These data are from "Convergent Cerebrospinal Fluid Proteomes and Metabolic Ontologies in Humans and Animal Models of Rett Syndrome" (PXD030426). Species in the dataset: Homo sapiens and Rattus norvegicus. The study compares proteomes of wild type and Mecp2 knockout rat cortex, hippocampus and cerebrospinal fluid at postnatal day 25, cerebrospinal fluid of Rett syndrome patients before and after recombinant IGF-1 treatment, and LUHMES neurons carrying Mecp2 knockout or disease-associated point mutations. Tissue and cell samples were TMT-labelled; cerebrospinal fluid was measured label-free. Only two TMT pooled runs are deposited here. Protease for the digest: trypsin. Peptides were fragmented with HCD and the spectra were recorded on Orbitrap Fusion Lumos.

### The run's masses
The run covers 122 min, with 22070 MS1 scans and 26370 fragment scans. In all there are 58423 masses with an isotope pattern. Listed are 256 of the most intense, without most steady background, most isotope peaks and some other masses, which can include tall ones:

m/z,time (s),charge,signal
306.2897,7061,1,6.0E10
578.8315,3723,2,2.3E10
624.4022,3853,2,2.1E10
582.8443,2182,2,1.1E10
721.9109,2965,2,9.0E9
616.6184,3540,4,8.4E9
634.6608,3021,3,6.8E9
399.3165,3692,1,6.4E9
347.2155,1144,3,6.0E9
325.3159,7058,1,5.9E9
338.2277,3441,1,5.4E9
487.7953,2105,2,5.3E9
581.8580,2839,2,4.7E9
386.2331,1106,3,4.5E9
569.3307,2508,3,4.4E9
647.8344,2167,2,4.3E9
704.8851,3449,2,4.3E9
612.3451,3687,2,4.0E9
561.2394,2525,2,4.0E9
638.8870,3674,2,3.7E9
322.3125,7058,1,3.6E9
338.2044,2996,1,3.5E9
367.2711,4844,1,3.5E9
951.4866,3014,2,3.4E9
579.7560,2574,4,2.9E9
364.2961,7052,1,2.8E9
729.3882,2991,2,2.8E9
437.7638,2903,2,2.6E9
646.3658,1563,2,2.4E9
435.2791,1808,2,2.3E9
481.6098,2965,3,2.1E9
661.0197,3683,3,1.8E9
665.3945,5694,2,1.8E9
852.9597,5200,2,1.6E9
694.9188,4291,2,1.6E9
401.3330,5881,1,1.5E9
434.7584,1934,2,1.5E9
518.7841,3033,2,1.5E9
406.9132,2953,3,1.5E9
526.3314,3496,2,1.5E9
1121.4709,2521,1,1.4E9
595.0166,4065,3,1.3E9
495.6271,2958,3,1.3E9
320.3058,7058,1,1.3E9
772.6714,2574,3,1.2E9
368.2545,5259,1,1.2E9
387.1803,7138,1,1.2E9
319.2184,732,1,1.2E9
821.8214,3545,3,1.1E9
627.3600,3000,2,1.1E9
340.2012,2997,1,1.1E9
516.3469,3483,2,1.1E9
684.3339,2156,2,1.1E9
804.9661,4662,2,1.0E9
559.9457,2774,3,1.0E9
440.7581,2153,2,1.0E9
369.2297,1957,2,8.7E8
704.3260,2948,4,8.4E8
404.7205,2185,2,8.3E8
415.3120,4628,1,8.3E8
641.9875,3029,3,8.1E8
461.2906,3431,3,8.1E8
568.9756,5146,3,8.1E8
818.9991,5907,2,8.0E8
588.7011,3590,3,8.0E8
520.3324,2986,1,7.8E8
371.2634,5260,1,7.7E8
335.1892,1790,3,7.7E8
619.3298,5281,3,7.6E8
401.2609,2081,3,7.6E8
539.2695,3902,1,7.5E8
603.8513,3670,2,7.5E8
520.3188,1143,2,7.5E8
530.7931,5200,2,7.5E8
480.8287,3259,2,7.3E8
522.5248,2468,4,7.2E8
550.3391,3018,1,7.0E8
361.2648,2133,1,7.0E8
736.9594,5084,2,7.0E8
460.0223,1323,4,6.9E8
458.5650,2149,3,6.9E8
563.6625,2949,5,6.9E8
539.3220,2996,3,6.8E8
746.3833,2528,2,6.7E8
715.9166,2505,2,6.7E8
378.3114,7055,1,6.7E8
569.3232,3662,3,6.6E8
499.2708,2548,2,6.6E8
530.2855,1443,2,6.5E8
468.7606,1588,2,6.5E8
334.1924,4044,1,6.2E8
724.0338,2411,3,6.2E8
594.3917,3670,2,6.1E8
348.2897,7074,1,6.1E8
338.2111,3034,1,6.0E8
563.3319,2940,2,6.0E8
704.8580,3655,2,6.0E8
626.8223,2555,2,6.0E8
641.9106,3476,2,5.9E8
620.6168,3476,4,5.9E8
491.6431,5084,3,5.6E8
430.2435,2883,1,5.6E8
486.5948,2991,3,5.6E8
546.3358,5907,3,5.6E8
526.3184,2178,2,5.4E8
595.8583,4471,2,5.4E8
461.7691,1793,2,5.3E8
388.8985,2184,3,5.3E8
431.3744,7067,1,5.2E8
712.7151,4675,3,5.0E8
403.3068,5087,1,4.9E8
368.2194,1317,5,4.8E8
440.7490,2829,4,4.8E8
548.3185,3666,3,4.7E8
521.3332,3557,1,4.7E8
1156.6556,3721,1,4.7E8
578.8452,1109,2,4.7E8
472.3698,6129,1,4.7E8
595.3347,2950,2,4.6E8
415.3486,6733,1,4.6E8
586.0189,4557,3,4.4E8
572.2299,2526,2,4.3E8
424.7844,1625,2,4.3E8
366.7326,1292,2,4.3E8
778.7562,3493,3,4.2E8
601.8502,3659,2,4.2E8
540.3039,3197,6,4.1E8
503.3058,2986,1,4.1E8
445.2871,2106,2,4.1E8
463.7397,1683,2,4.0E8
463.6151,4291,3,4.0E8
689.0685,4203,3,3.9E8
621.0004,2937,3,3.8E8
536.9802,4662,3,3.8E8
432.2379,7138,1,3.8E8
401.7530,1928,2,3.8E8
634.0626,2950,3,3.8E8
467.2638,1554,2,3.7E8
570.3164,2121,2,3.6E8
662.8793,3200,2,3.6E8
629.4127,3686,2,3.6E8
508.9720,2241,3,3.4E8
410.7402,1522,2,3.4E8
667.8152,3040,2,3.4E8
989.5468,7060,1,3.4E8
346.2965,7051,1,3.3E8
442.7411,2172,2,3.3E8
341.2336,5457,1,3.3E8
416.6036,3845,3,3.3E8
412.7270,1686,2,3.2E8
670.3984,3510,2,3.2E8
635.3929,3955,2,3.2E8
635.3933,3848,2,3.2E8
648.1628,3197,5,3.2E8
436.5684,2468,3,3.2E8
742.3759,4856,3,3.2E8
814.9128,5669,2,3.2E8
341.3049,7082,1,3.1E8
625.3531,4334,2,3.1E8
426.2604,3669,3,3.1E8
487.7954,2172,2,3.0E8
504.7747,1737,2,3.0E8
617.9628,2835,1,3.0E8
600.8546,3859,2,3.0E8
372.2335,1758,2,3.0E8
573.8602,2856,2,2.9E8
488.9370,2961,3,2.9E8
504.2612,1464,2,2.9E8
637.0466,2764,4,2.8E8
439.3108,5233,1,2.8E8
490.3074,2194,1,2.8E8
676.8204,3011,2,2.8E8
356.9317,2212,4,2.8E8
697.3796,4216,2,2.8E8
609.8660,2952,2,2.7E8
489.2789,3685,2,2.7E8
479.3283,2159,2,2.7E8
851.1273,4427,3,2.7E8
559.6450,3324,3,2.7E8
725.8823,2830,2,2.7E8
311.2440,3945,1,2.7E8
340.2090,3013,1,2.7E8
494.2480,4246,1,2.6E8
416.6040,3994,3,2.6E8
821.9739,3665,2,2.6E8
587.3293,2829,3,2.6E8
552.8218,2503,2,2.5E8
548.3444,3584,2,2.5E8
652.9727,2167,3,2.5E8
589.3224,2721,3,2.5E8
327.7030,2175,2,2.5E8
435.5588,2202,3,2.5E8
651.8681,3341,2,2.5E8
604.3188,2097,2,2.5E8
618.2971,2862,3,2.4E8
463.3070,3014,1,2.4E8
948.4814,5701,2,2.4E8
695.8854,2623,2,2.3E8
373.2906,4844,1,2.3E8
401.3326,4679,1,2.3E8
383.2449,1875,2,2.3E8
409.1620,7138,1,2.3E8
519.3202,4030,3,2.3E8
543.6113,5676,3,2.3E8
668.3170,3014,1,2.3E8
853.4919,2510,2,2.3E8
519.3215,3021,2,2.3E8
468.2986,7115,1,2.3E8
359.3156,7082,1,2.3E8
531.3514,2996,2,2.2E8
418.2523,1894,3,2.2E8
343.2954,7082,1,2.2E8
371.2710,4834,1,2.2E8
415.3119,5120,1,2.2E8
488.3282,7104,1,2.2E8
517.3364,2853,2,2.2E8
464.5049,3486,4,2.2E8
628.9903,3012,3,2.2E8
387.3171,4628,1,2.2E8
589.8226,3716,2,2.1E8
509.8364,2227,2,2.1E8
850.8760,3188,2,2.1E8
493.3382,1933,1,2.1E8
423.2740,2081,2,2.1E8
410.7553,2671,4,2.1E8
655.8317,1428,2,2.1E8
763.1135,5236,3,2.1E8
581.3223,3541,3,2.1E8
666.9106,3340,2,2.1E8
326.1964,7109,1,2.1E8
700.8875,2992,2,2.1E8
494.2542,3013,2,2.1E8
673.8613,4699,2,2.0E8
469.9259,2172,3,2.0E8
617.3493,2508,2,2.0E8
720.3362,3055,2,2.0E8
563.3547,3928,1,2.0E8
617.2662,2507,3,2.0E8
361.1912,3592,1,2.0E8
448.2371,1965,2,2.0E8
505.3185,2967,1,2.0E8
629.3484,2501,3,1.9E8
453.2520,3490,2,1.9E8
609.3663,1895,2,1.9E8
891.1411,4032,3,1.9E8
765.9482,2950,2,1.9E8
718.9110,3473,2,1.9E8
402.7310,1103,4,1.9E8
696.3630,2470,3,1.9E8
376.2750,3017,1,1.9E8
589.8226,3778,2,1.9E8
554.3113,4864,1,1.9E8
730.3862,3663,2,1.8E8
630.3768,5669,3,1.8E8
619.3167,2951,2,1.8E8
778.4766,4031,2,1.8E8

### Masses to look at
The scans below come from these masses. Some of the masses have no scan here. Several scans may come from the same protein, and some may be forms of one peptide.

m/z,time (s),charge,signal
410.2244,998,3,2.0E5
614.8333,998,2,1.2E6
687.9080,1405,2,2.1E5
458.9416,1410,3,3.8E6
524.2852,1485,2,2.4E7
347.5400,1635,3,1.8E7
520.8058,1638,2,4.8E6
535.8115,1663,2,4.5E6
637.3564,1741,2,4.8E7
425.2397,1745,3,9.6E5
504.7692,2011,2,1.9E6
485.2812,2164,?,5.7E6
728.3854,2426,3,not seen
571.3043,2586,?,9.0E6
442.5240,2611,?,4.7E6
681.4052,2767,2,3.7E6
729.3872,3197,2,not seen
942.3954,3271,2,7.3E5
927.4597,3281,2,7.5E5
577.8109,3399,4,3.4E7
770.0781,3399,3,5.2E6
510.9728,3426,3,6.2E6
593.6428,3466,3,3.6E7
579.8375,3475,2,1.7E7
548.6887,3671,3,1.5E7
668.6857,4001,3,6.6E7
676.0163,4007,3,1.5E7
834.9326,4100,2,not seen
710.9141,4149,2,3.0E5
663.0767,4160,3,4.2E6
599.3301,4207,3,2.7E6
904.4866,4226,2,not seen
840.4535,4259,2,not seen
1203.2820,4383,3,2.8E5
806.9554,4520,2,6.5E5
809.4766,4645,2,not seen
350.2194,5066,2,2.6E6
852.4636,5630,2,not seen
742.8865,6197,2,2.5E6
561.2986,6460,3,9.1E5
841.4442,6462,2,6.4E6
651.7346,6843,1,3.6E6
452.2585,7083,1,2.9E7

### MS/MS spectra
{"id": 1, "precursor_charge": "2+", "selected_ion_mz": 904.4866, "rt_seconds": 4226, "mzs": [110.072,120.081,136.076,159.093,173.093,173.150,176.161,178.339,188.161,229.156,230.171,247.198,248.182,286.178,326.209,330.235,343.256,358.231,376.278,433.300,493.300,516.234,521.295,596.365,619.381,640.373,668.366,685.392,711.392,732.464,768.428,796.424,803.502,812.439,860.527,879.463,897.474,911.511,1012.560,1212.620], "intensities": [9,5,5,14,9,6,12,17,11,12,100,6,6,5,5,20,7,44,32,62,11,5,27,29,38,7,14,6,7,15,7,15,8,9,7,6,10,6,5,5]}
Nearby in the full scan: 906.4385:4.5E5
Best candidate: [TMT6plex]-QYFQTVTDYGK[TMT6plex] - 0.99
From: Apolipoprotein A-II (APOA2, P02652, Homo sapiens)
Fragment ions:
mz,ion
120.081,immonium F
136.076,immonium Y
230.171,cleaved tag
330.235,a1
358.231,b1
376.278,y1
433.300,y2
493.300,a2
521.295,b2
596.365,y3
640.373,a3
668.366,b3
711.392,y4
768.428,a4
796.424,b4
812.439,y5
879.463,b5-H2O
897.474,b5
911.511,y6
1012.560,y7
1212.620,b8

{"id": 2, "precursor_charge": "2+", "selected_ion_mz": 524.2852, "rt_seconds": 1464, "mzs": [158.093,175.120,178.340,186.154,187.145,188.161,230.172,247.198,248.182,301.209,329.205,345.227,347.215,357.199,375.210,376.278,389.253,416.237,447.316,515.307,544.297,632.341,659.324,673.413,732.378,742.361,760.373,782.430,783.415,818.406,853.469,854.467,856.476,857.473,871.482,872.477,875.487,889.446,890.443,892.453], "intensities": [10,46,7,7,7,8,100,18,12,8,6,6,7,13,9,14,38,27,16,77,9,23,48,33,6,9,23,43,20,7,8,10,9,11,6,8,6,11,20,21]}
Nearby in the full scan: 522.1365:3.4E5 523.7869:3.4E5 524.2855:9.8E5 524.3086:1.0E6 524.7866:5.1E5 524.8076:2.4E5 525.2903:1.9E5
Best candidate: [TMT6plex]-ADQDTIR - 0.99
From: Neuronal pentraxin receptor (NPTXR, O95502, Homo sapiens)
Fragment ions:
mz,ion
158.093,y1-NH3
175.120,y1
230.172,cleaved tag
301.209,b1
389.253,y3
416.237,b2
544.297,b3
632.341,y5
659.324,b4
732.378,a5
742.361,b5-H2O
760.373,b5

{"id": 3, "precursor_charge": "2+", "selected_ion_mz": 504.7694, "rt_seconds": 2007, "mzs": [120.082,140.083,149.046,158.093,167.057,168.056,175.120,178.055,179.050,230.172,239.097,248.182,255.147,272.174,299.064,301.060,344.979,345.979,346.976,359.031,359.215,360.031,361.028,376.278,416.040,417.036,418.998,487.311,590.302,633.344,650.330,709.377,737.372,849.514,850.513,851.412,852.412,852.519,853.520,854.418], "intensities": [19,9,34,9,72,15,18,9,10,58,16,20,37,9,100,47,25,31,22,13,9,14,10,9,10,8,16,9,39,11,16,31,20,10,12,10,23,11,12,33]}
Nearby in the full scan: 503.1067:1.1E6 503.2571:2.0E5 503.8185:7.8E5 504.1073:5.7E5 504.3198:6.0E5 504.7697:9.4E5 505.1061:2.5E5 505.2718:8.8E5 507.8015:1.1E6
Best candidate: [TMT6plex]-ESSGFPR - 0.98
From: Arachidonate 12-lipoxygenase, 12R-type (ALOX12B, O75342, Homo sapiens)
Fragment ions:
mz,ion
120.082,immonium F
158.093,y1-NH3
175.120,y1
230.172,cleaved tag
255.147,y2-NH3
272.174,y2
359.215,b1
590.302,b4
650.330,y6
709.377,a5
737.372,b5

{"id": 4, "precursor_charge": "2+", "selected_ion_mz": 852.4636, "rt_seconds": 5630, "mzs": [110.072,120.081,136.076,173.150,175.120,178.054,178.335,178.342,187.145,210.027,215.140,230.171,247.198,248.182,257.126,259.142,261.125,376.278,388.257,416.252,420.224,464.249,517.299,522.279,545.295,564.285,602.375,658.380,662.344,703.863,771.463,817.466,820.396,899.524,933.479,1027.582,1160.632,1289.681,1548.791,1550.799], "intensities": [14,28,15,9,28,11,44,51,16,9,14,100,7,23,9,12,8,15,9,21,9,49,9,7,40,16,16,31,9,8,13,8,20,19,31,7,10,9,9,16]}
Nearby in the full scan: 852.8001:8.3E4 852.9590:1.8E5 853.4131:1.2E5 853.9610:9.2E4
Best candidate: [TMT6plex]-WELLQQVNTSTR - 0.95
From: Keratin, type II cytoskeletal 1b (Krt77, Q6IG01, Rattus norvegicus) (or a close relative)
Fragment ions:
mz,ion
175.120,y1
230.171,cleaved tag
259.142,y2-NH3
388.257,a1
416.252,b1
464.249,y4
517.299,a2
545.295,b2
658.380,b3
771.463,b4
899.524,b5
933.479,y8
1027.582,b6

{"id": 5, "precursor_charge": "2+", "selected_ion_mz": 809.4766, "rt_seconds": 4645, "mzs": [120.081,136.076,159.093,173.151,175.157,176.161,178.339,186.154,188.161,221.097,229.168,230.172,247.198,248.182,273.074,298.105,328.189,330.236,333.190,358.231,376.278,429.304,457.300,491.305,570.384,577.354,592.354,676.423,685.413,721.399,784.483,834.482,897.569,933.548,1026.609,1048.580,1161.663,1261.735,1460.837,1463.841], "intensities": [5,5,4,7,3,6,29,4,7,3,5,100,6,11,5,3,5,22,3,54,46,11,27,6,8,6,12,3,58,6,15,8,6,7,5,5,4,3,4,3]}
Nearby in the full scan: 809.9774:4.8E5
Best candidate: [TMT6plex]-QVIDVLETDK[TMT6plex] - 0.99
From: Nucleobindin-2 (NUCB2, P80303, Homo sapiens)
Fragment ions:
mz,ion
230.172,cleaved tag
328.189,int(VID)
330.236,a1
358.231,b1
376.278,y1
429.304,a2
457.300,b2
491.305,y2
570.384,b3
592.354,y3
685.413,b4
721.399,y4
784.483,b5
834.482,y5
897.569,b6
933.548,y6
1026.609,b7
1048.580,y7
1161.663,y8

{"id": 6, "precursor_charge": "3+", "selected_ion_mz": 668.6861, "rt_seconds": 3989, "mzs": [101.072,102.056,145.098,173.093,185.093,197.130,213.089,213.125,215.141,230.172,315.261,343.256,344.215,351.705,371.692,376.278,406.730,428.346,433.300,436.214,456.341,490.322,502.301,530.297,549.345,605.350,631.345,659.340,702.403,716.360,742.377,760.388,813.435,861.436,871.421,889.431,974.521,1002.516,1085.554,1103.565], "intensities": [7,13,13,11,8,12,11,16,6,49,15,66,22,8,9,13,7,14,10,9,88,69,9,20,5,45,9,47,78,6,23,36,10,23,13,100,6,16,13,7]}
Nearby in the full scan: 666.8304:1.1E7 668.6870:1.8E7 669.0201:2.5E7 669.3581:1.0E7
Best candidate: [TMT6plex]-NWETEITAQPDGGK[TMT6plex] - 0.99
From: Tetranectin (CLEC3B, P05452, Homo sapiens)
Fragment ions:
mz,ion
101.072,immonium Q
102.056,immonium E
145.098,int(TA-CO)
173.093,int(TA)
185.093,int(PD-CO)
197.130,int(IT-H2O)
213.089,int(PD)
215.141,int(IT)
230.172,cleaved tag
344.215,b1
351.705,y5 2+
376.278,y1
406.730,y6-H2O 2+
433.300,y2
490.322,y3
502.301,a2
530.297,b2
605.350,y4
631.345,a3
659.340,b3
702.403,y5
742.377,b4-H2O
760.388,b4
813.435,y6-NH3
861.436,a5
871.421,b5-H2O
889.431,b5
974.521,a6
1002.516,b6
1085.554,b7-H2O
1103.565,b7

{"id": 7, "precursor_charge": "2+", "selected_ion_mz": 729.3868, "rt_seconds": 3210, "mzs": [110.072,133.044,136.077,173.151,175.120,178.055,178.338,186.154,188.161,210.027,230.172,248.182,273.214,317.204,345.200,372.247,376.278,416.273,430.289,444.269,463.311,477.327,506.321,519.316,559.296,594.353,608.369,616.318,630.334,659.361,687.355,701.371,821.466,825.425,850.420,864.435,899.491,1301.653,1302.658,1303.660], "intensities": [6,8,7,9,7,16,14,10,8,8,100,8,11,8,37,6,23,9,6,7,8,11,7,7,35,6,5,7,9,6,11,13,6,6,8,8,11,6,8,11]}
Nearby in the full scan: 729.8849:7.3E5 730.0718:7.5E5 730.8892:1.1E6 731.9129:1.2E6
Best candidate: [TMT6plex]-DVDGAYMTK[TMT6plex] - 0.65 / [TMT6plex]-DVDAAYMSK[TMT6plex] - 0.25
More than one sequence is compatible with the scan.
From: Keratin, type II cytoskeletal 1 (KRT1, P04264, Homo sapiens) (or a close relative), if the peptide is right
Fragment ions (first sequence):
mz,ion
136.077,immonium Y
230.172,cleaved tag
317.204,a1
345.200,b1
376.278,y1
416.273,a2
444.269,b2
477.327,y2
559.296,b3
608.369,y3
616.318,b4
659.361,a5
687.355,b5
850.420,b6
899.491,y6

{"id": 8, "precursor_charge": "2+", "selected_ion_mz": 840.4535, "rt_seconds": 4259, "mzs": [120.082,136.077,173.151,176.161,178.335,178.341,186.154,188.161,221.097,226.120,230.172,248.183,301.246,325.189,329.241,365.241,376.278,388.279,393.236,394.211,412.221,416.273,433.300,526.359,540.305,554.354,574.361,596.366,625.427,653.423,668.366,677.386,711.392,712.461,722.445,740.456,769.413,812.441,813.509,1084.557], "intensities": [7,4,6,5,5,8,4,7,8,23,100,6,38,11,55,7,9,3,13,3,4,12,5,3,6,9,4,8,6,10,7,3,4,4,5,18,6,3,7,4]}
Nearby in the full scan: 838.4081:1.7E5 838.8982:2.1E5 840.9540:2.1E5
Compared with scan 1, the neutral mass is about 128.07 Da lighter. The peaks in common include that scan's y1, y2, y3, y4 and y5. Shifted by that mass: scan 1's b2 to 393.236 (b1 here), b3 to 540.305 (b2 here), b4 to 668.366 (b3 here), b5 to 769.413 (b4 here), b8 to 1084.557 (b7 here).
Best candidate: [TMT6plex]-YFQTVTDYGK[TMT6plex] - 0.99
From: Apolipoprotein A-II (APOA2, P02652, Homo sapiens)
Fragment ions:
mz,ion
120.082,immonium F
136.077,immonium Y
230.172,cleaved tag
365.241,a1
376.278,y1
393.236,b1
416.273,y2-NH3
433.300,y2
540.305,b2
596.366,y3
668.366,b3
711.392,y4
769.413,b4
812.441,y5
1084.557,b7

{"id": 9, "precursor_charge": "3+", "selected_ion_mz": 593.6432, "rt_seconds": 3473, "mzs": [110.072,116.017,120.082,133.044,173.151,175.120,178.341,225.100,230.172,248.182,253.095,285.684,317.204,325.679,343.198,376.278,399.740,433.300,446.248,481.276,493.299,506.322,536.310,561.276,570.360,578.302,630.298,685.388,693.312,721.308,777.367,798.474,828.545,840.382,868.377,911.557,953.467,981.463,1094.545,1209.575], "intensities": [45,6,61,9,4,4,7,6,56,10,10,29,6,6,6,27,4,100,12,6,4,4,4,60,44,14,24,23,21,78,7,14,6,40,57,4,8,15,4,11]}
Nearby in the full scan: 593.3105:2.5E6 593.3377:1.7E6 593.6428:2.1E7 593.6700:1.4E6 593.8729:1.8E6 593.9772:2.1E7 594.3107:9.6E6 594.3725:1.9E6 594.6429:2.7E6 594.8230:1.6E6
Best candidate: [TMT6plex]-SEDC[Carbamidomethyl]FILDHGK[TMT6plex] - 0.99
From: Gelsolin (GSN, P06396, Homo sapiens)
Fragment ions:
mz,ion
110.072,immonium H
120.082,immonium F
133.044,immonium C(cam)
225.100,int(DH-CO)
230.172,cleaved tag
253.095,int(DH)
285.684,y3 2+
317.204,b1
343.198,y4 2+
376.278,y1
399.740,y5 2+
433.300,y2
446.248,b2
561.276,b3
570.360,y3
685.388,y4
693.312,a4
721.308,b4
798.474,y5
840.382,a5
868.377,b5
911.557,y6
953.467,a6
981.463,b6
1094.545,b7
1209.575,b8

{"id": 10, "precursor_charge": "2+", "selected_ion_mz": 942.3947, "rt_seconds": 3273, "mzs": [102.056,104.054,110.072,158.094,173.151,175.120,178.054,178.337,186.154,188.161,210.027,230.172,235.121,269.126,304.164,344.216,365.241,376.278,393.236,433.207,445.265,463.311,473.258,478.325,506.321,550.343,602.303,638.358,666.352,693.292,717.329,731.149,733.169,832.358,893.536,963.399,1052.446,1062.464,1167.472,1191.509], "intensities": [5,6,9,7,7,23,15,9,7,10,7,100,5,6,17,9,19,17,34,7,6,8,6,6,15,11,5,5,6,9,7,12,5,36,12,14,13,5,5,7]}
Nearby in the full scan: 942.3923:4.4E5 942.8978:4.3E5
Best candidate: [TMT6plex]-NEEDDMVEMEEER - 0.99
From: Nucleobindin-2 (NUCB2, P80303, Homo sapiens)
Fragment ions:
mz,ion
102.056,immonium E
104.054,immonium M
158.094,y1-NH3
175.120,y1
230.172,cleaved tag
304.164,y2
344.216,b1
433.207,y3
445.265,a2
473.258,b2
602.303,b3
693.292,y5
717.329,b4
832.358,b5
963.399,b6
1052.446,y8
1062.464,b7
1167.472,y9
1191.509,b8

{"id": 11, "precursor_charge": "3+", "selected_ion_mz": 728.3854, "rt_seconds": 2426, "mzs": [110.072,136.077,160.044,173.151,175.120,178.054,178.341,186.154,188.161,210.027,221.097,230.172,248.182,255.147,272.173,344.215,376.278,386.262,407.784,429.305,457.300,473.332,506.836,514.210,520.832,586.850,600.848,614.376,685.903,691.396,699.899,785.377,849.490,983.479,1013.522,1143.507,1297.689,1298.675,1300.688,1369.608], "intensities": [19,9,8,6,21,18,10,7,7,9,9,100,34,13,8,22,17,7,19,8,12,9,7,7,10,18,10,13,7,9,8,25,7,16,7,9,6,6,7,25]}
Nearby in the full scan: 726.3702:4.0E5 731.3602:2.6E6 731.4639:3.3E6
Best candidate: [TMT6plex]-NIK[TMT6plex]PEC[Carbamidomethyl]PTPAC[Carbamidomethyl]GQPR - 0.99
From: Chordin (CHRD, Q9H2X0, Homo sapiens)
Fragment ions:
mz,ion
175.120,y1
230.172,cleaved tag
255.147,y2-NH3
272.173,y2
344.215,b1
407.784,b3 2+
429.305,a2
457.300,b2
514.210,int(PAC[Carbamidomethyl]GQ)
520.832,b5 2+
600.848,b6 2+
699.899,b8 2+
785.377,y7
983.479,y9
1143.507,y10
1369.608,y12

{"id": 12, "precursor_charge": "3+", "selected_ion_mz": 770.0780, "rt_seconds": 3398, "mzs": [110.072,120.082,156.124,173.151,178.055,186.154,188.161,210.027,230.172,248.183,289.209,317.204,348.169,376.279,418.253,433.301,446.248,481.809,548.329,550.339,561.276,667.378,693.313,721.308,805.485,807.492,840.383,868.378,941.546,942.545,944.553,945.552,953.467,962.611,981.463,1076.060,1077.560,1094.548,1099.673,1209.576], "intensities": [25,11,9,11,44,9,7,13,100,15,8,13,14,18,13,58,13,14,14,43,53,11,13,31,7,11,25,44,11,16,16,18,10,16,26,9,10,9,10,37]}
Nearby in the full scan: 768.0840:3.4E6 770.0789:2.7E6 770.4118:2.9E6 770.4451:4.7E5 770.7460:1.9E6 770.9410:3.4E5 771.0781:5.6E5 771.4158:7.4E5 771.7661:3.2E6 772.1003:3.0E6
Compared with scan 9, the neutral mass is about 529.30 Da heavier. Shared peaks include that scan's b3, b4, b5, b6, b7, b8, y1 and y2. Moved by the same mass, divided by the ion's charge: scan 9's y3 to 1099.673 (y6 here), y3 2+ to 550.339 (y6 2+ here).
Best candidate: [TMT6plex]-SEDC[Carbamidomethyl]FILDHGK[TMT6plex]DGK[TMT6plex] - 0.99
From: Gelsolin (GSN, P06396, Homo sapiens)
Fragment ions:
mz,ion
110.072,immonium H
120.082,immonium F
230.172,cleaved tag
289.209,a1
317.204,b1
376.279,y1
418.253,a2
433.301,y2
446.248,b2
481.809,y5 2+
548.329,y3
550.339,y6 2+
561.276,b3
667.378,int(DHGK[TMT6plex])
693.313,a4
721.308,b4
840.383,a5
868.378,b5
953.467,a6
962.611,y5
981.463,b6
1094.548,b7
1099.673,y6
1209.576,b8

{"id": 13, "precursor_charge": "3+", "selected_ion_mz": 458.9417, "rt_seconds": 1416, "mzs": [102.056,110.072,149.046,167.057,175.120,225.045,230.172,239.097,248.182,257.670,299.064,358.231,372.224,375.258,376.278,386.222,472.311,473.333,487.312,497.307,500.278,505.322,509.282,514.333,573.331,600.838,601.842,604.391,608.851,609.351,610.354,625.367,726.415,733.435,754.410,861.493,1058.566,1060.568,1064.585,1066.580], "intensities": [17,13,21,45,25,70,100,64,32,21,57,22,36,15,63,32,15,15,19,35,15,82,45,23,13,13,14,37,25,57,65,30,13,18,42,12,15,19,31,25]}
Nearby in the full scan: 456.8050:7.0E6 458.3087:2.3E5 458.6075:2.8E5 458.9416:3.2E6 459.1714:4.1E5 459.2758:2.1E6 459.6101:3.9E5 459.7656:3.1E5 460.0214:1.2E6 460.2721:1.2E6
Best candidate: [TMT6plex]-QRQEVEK[TMT6plex] - 0.99
From: Neuronal pentraxin receptor (NPTXR, O95502, Homo sapiens)
Fragment ions:
mz,ion
102.056,immonium E
230.172,cleaved tag
257.670,b2 2+
358.231,b1
376.278,y1
386.222,b4 2+
487.312,y2-H2O
497.307,b2-NH3
500.278,b6 2+
505.322,y2
514.333,b2
604.391,y3
625.367,b3-NH3
733.435,y4
754.410,b4-NH3
861.493,y5

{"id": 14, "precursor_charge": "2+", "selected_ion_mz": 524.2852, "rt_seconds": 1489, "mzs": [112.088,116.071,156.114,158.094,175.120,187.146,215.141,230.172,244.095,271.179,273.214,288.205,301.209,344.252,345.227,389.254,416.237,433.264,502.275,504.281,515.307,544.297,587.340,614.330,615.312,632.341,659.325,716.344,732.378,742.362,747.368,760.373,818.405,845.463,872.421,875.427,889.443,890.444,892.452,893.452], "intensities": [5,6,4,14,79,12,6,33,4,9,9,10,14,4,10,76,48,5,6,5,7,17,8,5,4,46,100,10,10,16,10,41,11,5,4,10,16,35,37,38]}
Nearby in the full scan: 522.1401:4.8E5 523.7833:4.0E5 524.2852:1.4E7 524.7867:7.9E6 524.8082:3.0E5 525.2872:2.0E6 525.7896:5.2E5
Same precursor as scan 2 and at about the same time. The peaks in common include that scan's b1, b2, b3, b4, b5, y1, y3 and y5.
Best candidate: [TMT6plex]-ADQDTIR - 0.99
From: Neuronal pentraxin receptor (NPTXR, O95502, Homo sapiens)
Fragment ions:
mz,ion
112.088,immonium R-NH3
158.094,y1-NH3
175.120,y1
187.146,int(TI-CO)
215.141,int(TI)
230.172,cleaved tag
244.095,int(DQ)
271.179,y2-NH3
273.214,a1
288.205,y2
301.209,b1
389.254,y3
416.237,b2
504.281,y4
544.297,b3
614.330,y5-H2O
615.312,y5-NH3
632.341,y5
659.325,b4
732.378,a5
742.362,b5-H2O
747.368,y6
760.373,b5

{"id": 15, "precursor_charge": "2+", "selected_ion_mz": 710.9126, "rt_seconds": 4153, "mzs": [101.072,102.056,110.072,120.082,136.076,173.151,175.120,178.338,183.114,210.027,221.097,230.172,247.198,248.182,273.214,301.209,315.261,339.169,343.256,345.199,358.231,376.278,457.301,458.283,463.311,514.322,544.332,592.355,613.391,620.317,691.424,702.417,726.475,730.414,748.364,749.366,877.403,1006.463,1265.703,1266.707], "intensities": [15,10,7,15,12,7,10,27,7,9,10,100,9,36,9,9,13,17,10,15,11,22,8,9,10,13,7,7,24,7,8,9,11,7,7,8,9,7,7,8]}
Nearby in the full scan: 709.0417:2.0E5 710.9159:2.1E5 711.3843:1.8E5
Best candidate: [TMT6plex]-INSWVESK[TMT6plex] - 0.99
From: Serpin B13 (SERPINB13, Q9UIV8, Homo sapiens)
Fragment ions:
mz,ion
102.056,immonium E
230.172,cleaved tag
315.261,a1
343.256,b1
376.278,y1
457.301,b2
463.311,y2
544.332,b3
592.355,y3
691.424,y4
702.417,a4
730.414,b4

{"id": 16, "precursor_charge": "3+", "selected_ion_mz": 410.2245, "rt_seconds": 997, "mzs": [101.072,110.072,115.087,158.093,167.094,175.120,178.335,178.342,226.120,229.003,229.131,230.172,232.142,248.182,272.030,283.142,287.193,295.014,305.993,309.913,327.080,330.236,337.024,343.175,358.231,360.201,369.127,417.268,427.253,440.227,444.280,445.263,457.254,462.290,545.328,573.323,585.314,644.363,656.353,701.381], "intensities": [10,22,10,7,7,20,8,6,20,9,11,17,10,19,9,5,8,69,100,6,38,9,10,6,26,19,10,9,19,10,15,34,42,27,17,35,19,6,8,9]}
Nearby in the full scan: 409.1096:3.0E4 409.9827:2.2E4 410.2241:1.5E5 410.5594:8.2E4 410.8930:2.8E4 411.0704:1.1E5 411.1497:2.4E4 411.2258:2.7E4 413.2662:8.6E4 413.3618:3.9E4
Best candidate: [TMT6plex]-GASQAGAPQGR - 0.99
From: Gelsolin (GSN, P06396, Homo sapiens)
Fragment ions:
mz,ion
101.072,immonium Q
158.093,y1-NH3
175.120,y1
226.120,int(PQ)
229.131,y4 2+
230.172,cleaved tag
232.142,y2
283.142,int(PQG)
287.193,b1
330.236,a2
343.175,y3-NH3
358.231,b2
360.201,y3
417.268,a3
427.253,b3-H2O
440.227,y4-NH3
445.263,b3
457.254,y4
545.328,a4
573.323,b4
585.314,y6
644.363,b5
656.353,y7
701.381,b6

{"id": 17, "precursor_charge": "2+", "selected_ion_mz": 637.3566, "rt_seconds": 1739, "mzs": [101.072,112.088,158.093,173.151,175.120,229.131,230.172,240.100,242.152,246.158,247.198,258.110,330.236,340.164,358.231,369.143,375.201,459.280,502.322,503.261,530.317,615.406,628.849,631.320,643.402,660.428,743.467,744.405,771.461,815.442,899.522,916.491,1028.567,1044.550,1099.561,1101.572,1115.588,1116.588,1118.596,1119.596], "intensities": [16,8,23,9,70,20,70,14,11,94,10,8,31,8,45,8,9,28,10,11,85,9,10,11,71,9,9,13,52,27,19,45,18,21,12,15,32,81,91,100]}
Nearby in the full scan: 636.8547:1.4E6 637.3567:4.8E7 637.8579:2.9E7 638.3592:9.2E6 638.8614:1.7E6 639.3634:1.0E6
Best candidate: [TMT6plex]-QTALQQEAR - 0.99
From: Neuronal pentraxin receptor (NPTXR, O95502, Homo sapiens)
Fragment ions:
mz,ion
101.072,immonium Q
112.088,immonium R-NH3
158.093,y1-NH3
175.120,y1
229.131,y2-NH3
230.172,cleaved tag
240.100,int(QE-H2O)
242.152,int(LQ)
246.158,y2
258.110,int(QE)
330.236,a1
358.231,b1
375.201,y3
459.280,b2
502.322,a3
503.261,y4
530.317,b3
615.406,a4
628.849,prec-NH3 2+
631.320,y5
643.402,b4
743.467,a5
744.405,y6
771.461,b5
815.442,y7
899.522,b6
916.491,y8
1028.567,b7

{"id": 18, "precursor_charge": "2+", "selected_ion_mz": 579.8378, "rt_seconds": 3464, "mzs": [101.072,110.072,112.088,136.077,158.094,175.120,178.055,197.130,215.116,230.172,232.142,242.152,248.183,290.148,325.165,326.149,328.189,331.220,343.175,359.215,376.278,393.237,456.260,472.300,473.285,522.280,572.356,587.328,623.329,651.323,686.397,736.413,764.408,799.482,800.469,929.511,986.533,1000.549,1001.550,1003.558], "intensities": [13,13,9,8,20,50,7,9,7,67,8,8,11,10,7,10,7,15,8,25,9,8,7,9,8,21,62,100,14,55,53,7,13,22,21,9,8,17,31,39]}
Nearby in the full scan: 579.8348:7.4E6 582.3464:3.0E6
Best candidate: [TMT6plex]-ELDVLQGR - 0.99
From: Neuronal pentraxin receptor (NPTXR, O95502, Homo sapiens)
Fragment ions:
mz,ion
101.072,immonium Q
112.088,immonium R-NH3
158.094,y1-NH3
175.120,y1
215.116,y2-NH3
230.172,cleaved tag
232.142,y2
242.152,int(LQ)
328.189,int(LDV)
331.220,a1
343.175,y3-NH3
359.215,b1
456.260,y4-NH3
472.300,b2
473.285,y4
572.356,y5
587.328,b3
686.397,b4
799.482,b5
800.469,y7

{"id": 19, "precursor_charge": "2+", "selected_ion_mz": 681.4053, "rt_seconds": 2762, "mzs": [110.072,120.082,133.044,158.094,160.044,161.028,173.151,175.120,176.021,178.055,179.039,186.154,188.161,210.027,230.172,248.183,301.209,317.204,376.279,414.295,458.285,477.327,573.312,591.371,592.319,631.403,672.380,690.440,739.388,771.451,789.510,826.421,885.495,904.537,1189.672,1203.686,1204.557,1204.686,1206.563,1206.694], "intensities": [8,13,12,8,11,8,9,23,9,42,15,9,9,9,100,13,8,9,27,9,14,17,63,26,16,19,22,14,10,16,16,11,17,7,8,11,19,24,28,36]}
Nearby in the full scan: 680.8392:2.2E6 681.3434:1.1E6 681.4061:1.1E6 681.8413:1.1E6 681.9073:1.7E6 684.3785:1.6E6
Best candidate: [TMT6plex]-K[Succinyl]DVVNTK[TMT6plex] - 0.90
From: Tetranectin (CLEC3B, P05452, Homo sapiens)
Fragment ions:
mz,ion
230.172,cleaved tag
376.279,y1
458.285,b1
477.327,y2
573.312,b2
591.371,y3
672.380,b3
690.440,y4
771.451,b4
789.510,y5
885.495,b5
904.537,y6

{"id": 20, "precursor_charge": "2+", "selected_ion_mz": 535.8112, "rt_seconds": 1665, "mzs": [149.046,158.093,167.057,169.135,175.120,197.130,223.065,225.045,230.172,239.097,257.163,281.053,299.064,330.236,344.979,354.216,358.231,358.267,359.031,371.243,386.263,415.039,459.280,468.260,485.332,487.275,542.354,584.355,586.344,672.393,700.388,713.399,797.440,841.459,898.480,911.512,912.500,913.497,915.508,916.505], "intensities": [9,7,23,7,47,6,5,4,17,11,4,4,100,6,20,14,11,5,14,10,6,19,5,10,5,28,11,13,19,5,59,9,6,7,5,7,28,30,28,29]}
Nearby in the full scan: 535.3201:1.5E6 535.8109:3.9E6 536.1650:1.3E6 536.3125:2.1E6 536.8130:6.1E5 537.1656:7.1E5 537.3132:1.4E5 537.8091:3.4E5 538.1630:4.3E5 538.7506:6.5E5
Best candidate: [TMT6plex]-QEVNPVR - 0.99
From: Versican core protein (VCAN, P13611, Homo sapiens)
Fragment ions:
mz,ion
158.093,y1-NH3
175.120,y1
230.172,cleaved tag
257.163,y2-NH3
330.236,a1
354.216,y3-NH3
358.231,b1
371.243,y3
459.280,a2
468.260,y4-NH3
487.275,b2
584.355,y5
586.344,b3
672.393,a4
700.388,b4
713.399,y6
797.440,b5

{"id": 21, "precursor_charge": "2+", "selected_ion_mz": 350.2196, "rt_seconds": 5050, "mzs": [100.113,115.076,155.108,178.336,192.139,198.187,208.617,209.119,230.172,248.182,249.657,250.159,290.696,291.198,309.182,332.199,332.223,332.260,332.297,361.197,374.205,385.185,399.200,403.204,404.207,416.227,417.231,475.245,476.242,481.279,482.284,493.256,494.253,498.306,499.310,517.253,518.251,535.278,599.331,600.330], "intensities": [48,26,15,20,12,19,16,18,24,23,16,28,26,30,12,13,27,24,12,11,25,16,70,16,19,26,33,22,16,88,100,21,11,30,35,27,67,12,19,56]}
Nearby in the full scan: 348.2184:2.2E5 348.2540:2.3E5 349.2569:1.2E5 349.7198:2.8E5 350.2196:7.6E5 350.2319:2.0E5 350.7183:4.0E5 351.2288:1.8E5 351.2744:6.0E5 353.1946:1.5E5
Best candidate: no confident match

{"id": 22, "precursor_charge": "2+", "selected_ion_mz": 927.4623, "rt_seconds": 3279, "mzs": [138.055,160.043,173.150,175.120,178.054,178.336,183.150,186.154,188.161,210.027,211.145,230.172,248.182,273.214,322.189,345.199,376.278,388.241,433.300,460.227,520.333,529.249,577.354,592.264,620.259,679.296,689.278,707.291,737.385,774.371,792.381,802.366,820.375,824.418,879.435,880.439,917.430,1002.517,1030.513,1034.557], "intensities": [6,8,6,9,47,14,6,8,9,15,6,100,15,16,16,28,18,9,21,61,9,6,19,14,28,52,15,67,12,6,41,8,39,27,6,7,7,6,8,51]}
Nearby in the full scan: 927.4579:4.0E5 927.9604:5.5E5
Best candidate: [TMT6plex]-DDC[Carbamidomethyl]SLPLSC[Carbamidomethyl]GSGK[TMT6plex] - 0.99
From: Chordin (CHRD, Q9H2X0, Homo sapiens)
Fragment ions:
mz,ion
183.150,int(LP-CO)
211.145,int(LP)
230.172,cleaved tag
345.199,b1
376.278,y1
433.300,y2
460.227,b2
520.333,y3
577.354,y4
592.264,a3
620.259,b3
679.296,a4
689.278,b4-H2O
707.291,b4
737.385,y5
792.381,a5
802.366,b5-H2O
820.375,b5
824.418,y6
917.430,b6
1002.517,a7
1030.513,b7
1034.557,y8

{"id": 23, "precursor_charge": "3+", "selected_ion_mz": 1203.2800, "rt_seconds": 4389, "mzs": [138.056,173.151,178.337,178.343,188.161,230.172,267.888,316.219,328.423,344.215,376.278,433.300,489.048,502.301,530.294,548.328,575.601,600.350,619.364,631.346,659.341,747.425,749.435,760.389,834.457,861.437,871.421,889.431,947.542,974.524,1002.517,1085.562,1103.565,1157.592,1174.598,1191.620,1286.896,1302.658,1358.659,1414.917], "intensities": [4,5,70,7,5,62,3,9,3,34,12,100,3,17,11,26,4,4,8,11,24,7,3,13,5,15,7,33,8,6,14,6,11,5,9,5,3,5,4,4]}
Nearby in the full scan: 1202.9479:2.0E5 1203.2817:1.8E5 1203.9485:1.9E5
Best candidate: [TMT6plex]-NWETEITAQPDGGK[TMT6plex]TENC[Carbamidomethyl]AVLSGAAN[Deamidated]GK[TMT6plex] picked at isotope +1 - 0.90
From: Tetranectin (CLEC3B, P05452, Homo sapiens)
Fragment ions:
mz,ion
230.172,cleaved tag
316.219,a1
344.215,b1
376.278,y1
433.300,y2
502.301,a2
530.294,b2
548.328,y3
619.364,y4
631.346,a3
659.341,b3
747.425,y6
760.389,b4
834.457,y7
861.437,a5
871.421,b5-H2O
889.431,b5
947.542,y8
974.524,a6
1002.517,b6
1085.562,b7-H2O
1103.565,b7
1174.598,b8
1302.658,b9

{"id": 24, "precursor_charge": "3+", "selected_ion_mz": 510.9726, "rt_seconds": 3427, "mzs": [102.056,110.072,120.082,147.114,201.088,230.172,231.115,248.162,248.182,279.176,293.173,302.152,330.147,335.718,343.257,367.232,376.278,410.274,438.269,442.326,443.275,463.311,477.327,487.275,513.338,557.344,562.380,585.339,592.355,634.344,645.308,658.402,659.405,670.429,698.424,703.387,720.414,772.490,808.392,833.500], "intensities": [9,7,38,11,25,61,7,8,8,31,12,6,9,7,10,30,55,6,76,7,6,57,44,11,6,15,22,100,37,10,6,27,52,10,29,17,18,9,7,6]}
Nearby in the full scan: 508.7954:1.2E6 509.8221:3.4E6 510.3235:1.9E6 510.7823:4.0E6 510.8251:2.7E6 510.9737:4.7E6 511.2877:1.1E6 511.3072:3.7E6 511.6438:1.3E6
Best candidate: [TMT6plex]-HAFILQDTK[TMT6plex] - 0.99
From: Complement C2 (C2, P06681, Homo sapiens)
Fragment ions:
mz,ion
110.072,immonium H
120.082,immonium F
230.172,cleaved tag
293.173,b3 2+
367.232,b1
376.278,y1
410.274,a2
438.269,b2
477.327,y2
557.344,a3
585.339,b3
592.355,y3
670.429,a4
698.424,b4
703.387,y4-NH3
720.414,y4
833.500,y5

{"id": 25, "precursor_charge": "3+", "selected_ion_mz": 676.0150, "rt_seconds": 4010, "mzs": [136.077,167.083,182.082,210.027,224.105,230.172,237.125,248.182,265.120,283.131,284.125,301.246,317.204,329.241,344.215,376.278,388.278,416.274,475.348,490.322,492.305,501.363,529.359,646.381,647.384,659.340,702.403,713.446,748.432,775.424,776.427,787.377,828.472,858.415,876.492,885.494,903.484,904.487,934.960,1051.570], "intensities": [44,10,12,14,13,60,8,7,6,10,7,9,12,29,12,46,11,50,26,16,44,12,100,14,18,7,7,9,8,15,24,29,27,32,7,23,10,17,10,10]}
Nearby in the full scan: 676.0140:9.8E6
Best candidate: unidentified

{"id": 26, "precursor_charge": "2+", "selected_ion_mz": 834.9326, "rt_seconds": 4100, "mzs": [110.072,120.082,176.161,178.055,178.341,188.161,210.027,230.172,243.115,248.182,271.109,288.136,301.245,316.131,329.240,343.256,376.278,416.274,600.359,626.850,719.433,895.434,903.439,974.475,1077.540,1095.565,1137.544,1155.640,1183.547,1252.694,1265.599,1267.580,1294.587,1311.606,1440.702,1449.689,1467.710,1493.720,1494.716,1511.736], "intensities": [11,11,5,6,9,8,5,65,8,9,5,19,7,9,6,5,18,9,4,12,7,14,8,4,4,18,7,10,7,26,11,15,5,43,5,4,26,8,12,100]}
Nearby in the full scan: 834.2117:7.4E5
Best candidate: no confident match

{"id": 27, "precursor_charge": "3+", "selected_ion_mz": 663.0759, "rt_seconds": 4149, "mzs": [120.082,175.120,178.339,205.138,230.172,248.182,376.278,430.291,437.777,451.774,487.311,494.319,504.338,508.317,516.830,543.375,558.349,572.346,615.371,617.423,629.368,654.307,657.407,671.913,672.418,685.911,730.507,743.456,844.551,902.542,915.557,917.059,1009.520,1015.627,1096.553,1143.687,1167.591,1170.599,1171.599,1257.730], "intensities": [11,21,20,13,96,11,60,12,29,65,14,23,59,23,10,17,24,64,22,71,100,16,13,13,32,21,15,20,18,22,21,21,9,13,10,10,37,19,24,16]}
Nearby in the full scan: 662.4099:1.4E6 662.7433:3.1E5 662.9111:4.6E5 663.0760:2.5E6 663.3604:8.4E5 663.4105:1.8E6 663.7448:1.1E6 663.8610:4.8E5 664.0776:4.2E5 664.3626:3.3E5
Best candidate: [TMT6plex]-EK[TMT6plex]GEIQNILQK[TMT6plex] - 0.99
From: Plasma kallikrein (KLKB1, P03952, Homo sapiens)
Fragment ions:
mz,ion
230.172,cleaved tag
376.278,y1
451.774,b4 2+
487.311,y2-NH3
504.338,y2
508.317,b5 2+
572.346,b6 2+
617.423,y3
629.368,b7 2+
657.407,prec-NH3 3+
685.911,b8 2+
730.507,y4
844.551,y5
902.542,b4
1015.627,b5
1143.687,b6
1257.730,b7

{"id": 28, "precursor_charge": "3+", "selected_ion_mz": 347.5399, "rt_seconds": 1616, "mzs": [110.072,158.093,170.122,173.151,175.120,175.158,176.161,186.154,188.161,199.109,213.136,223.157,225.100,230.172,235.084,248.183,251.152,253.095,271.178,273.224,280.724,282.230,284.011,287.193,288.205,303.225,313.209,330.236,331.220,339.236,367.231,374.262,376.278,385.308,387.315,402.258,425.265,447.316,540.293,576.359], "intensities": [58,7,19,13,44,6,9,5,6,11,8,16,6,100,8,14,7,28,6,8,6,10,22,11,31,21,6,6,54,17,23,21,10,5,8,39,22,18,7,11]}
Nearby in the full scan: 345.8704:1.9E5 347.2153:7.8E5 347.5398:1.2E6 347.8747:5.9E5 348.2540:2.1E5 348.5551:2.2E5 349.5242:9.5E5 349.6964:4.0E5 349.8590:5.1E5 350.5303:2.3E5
Best candidate: [TMT6plex]-TAVDHIR - 0.99
From: Complement C2 (C2, P06681, Homo sapiens)
Fragment ions:
mz,ion
110.072,immonium H
158.093,y1-NH3
175.120,y1
213.136,y3 2+
223.157,int(HI-CO)
225.100,int(DH-CO)
230.172,cleaved tag
251.152,int(HI)
253.095,int(DH)
271.178,y2-NH3
288.205,y2
303.225,a1
331.220,b1
374.262,a2
402.258,b2
425.265,y3
540.293,y4

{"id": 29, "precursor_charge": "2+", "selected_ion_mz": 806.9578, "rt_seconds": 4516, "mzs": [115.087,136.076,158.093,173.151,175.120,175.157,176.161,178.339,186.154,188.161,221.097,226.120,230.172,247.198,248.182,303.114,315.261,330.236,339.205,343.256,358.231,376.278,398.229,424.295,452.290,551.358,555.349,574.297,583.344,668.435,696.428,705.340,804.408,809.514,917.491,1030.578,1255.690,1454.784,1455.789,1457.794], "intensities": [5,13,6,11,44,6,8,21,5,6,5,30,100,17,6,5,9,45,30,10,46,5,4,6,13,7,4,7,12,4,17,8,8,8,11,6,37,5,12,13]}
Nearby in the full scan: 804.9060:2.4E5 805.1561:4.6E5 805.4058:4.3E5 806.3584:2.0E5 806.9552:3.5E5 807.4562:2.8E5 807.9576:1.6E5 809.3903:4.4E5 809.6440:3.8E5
Best candidate: [TMT6plex]-QPQLIVMGNLDR - 0.99
From: Protocadherin-1 (PCDH1, Q08174, Homo sapiens)
Fragment ions:
mz,ion
158.093,y1-NH3
175.120,y1
226.120,int(PQ)
230.172,cleaved tag
303.114,int(MGN)
330.236,a1
339.205,int(PQL)
358.231,b1
452.290,int(PQLI)
551.358,int(PQLIV)
555.349,a3
574.297,y5
583.344,b3
668.435,a4
696.428,b4
705.340,y6
804.408,y7
809.514,b5
917.491,y8
1030.578,y9
1255.690,y11

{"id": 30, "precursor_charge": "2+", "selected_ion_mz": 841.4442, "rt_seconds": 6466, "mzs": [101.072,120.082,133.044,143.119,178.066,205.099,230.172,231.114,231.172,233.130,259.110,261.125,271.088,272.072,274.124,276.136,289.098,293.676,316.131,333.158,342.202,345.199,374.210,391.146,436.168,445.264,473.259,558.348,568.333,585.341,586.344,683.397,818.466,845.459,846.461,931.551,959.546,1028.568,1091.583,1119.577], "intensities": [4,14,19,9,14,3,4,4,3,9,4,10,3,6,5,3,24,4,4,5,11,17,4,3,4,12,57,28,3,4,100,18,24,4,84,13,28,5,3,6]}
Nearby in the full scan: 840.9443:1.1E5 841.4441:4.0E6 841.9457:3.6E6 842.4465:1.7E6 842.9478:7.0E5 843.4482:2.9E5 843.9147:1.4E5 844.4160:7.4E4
Best candidate: [TMT6plex]-DQLPYIC[Carbamidomethyl]QFGIV - 0.99
From: Tetranectin (CLEC3B, P05452, Homo sapiens)
Fragment ions:
mz,ion
101.072,immonium Q
120.082,immonium F
133.044,immonium C(cam)
205.099,int(FG)
230.172,cleaved tag
231.172,y2
233.130,int(PY-CO)
261.125,int(PY)
274.124,int(IC[Carbamidomethyl])
276.136,int(QF)
289.098,int(C[Carbamidomethyl]Q)
333.158,int(QFG)
345.199,b1
374.210,int(LPY)
436.168,int(C[Carbamidomethyl]QF)
445.264,a2
473.259,b2
558.348,a3
568.333,b3-H2O
586.344,b3
683.397,b4
818.466,a5
846.461,b5
931.551,a6
959.546,b6
1091.583,a7
1119.577,b7

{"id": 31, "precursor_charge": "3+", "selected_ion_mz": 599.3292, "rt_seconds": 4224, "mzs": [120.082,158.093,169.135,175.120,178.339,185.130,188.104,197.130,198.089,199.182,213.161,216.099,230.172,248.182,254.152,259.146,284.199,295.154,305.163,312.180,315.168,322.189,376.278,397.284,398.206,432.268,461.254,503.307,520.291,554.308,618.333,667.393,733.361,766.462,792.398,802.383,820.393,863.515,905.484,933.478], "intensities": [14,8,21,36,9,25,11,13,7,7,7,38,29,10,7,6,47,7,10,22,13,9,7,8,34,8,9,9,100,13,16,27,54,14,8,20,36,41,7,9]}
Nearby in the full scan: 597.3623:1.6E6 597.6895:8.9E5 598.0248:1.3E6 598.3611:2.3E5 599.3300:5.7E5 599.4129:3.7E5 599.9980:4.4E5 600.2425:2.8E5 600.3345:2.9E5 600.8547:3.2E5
Best candidate: [TMT6plex]-TTADDSLPVLLEHR - 0.99
From: Arachidonate 12-lipoxygenase, 12R-type (ALOX12B, O75342, Homo sapiens)
Fragment ions:
mz,ion
158.093,y1-NH3
169.135,int(PV-CO)
175.120,y1
197.130,int(PV)
213.161,int(VL)
230.172,cleaved tag
295.154,y2-NH3
312.180,y2
432.268,b2
503.307,b3
554.308,y4
618.333,b4
667.393,y5
733.361,b5
766.462,y6
792.398,a6
802.383,b6-H2O
820.393,b6
863.515,y7
905.484,a7
933.478,b7

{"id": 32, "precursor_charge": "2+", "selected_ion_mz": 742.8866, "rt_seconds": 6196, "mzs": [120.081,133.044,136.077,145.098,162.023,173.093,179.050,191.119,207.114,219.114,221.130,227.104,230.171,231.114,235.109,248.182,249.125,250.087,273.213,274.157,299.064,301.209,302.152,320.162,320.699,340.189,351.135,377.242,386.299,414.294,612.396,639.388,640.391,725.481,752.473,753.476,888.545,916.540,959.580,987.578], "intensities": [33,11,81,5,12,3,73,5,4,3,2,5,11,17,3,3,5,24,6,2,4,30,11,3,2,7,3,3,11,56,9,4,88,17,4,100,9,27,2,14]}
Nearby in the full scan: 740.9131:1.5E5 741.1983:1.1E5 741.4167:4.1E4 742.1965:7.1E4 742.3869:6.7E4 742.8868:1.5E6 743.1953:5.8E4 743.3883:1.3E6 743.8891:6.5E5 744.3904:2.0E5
Best candidate: [TMT6plex]-ALPELYAFTAC[Carbamidomethyl] - 0.99
From: Neuronal pentraxin receptor (NPTXR, O95502, Homo sapiens)
Fragment ions:
mz,ion
120.081,immonium F
133.044,immonium C(cam)
136.077,immonium Y
145.098,int(TA-CO)
173.093,int(TA)
179.050,y1
191.119,int(AF-CO)
207.114,int(YA-CO)
219.114,int(AF)
221.130,int(FT-CO)
227.104,int(PE)
230.171,cleaved tag
231.114,int(FT-H2O)
235.109,int(YA)
249.125,int(FT)
250.087,y2
273.213,a1
301.209,b1
302.152,int(AFT-H2O)
320.162,int(AFT)
340.189,int(LPE)
351.135,y3
386.299,a2
414.294,b2
612.396,a4
640.391,b4
725.481,a5
753.476,b5
888.545,a6
916.540,b6
959.580,a7
987.578,b7

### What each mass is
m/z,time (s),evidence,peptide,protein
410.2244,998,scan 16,[TMT6plex]-GASQAGAPQGR,GSN
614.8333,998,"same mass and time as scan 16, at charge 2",[TMT6plex]-GASQAGAPQGR,GSN
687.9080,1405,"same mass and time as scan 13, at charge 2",[TMT6plex]-QRQEVEK[TMT6plex],NPTXR
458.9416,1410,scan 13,[TMT6plex]-QRQEVEK[TMT6plex],NPTXR
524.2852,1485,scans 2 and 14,[TMT6plex]-ADQDTIR,NPTXR
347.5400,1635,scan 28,[TMT6plex]-TAVDHIR,C2
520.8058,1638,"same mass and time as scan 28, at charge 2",[TMT6plex]-TAVDHIR,C2
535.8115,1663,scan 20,[TMT6plex]-QEVNPVR,VCAN
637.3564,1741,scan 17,[TMT6plex]-QTALQQEAR,NPTXR
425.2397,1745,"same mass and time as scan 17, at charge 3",[TMT6plex]-QTALQQEAR,NPTXR
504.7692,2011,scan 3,[TMT6plex]-ESSGFPR,ALOX12B
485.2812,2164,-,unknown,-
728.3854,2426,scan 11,[TMT6plex]-NIK[TMT6plex]PEC[Carbamidomethyl]PTPAC[Carbamidomethyl]GQPR,CHRD
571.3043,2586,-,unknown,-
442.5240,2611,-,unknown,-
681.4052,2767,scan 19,[TMT6plex]-K[Succinyl]DVVNTK[TMT6plex],CLEC3B
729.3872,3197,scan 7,[TMT6plex]-DVDGAYMTK[TMT6plex] (uncertain),"KRT1 (or a close relative), if the peptide is right"
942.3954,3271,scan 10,[TMT6plex]-NEEDDMVEMEEER,NUCB2
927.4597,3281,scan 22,[TMT6plex]-DDC[Carbamidomethyl]SLPLSC[Carbamidomethyl]GSGK[TMT6plex],CHRD
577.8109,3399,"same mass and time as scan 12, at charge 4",[TMT6plex]-SEDC[Carbamidomethyl]FILDHGK[TMT6plex]DGK[TMT6plex],GSN
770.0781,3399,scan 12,[TMT6plex]-SEDC[Carbamidomethyl]FILDHGK[TMT6plex]DGK[TMT6plex],GSN
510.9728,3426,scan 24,[TMT6plex]-HAFILQDTK[TMT6plex],C2
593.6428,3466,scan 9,[TMT6plex]-SEDC[Carbamidomethyl]FILDHGK[TMT6plex],GSN
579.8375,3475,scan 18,[TMT6plex]-ELDVLQGR,NPTXR
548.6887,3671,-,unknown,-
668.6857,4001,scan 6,[TMT6plex]-NWETEITAQPDGGK[TMT6plex],CLEC3B
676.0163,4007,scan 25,unknown,-
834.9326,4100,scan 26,unknown,-
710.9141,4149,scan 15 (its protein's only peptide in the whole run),[TMT6plex]-INSWVESK[TMT6plex],SERPINB13 (rests on one peptide)
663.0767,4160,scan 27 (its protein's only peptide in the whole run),[TMT6plex]-EK[TMT6plex]GEIQNILQK[TMT6plex],KLKB1 (rests on one peptide)
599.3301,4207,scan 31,[TMT6plex]-TTADDSLPVLLEHR,ALOX12B
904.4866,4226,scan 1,[TMT6plex]-QYFQTVTDYGK[TMT6plex],APOA2
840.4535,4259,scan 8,[TMT6plex]-YFQTVTDYGK[TMT6plex],APOA2
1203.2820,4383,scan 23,[TMT6plex]-NWETEITAQPDGGK[TMT6plex]TENC[Carbamidomethyl]AVLSGAAN[Deamidated]GK[TMT6plex] picked at isotope +1,CLEC3B
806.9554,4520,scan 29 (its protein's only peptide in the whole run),[TMT6plex]-QPQLIVMGNLDR,PCDH1 (rests on one peptide)
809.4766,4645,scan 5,[TMT6plex]-QVIDVLETDK[TMT6plex],NUCB2
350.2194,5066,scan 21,unknown,-
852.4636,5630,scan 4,[TMT6plex]-WELLQQVNTSTR,Krt77 (or a close relative)
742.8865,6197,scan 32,[TMT6plex]-ALPELYAFTAC[Carbamidomethyl],NPTXR
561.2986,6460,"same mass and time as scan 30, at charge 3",[TMT6plex]-DQLPYIC[Carbamidomethyl]QFGIV,CLEC3B
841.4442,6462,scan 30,[TMT6plex]-DQLPYIC[Carbamidomethyl]QFGIV,CLEC3B
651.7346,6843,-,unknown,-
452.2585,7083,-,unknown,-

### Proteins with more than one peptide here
- Scans 1 and 8: 2 peptides of Apolipoprotein A-II (APOA2, P02652, Homo sapiens). These scans cover residues 36-46 of its 100 residues.
- Scans 2, 13, 14, 17, 18 and 32: 5 peptides of Neuronal pentraxin receptor (NPTXR, O95502, Homo sapiens). These scans cover residues 135-143, 146-152, 263-277 and 312-322 of its 500 residues.
- Scans 3 and 31: 2 peptides of Arachidonate 12-lipoxygenase, 12R-type (ALOX12B, O75342, Homo sapiens). These scans cover residues 120-133 and 549-555 of its 701 residues.
- Scans 5 and 10: 2 peptides of Nucleobindin-2 (NUCB2, P80303, Homo sapiens). These scans cover residues 60-69 and 282-294 of its 420 residues.
- Scans 6, 19, 23 and 30: 4 peptides of Tetranectin (CLEC3B, P05452, Homo sapiens). These scans cover residues 36-42, 156-183 and 191-202 of its 202 residues.
- Scans 9, 12 and 16: 3 peptides of Gelsolin (GSN, P06396, Homo sapiens). These scans cover residues 33-43 and 328-341 of its 782 residues.
- Scans 11 and 22: 2 peptides of Chordin (CHRD, Q9H2X0, Homo sapiens). These scans cover residues 101-115 and 912-924 of its 955 residues.
- Scans 24 and 28: 2 peptides of Complement C2 (C2, P06681, Homo sapiens). These scans cover residues 387-393 and 435-443 of its 752 residues.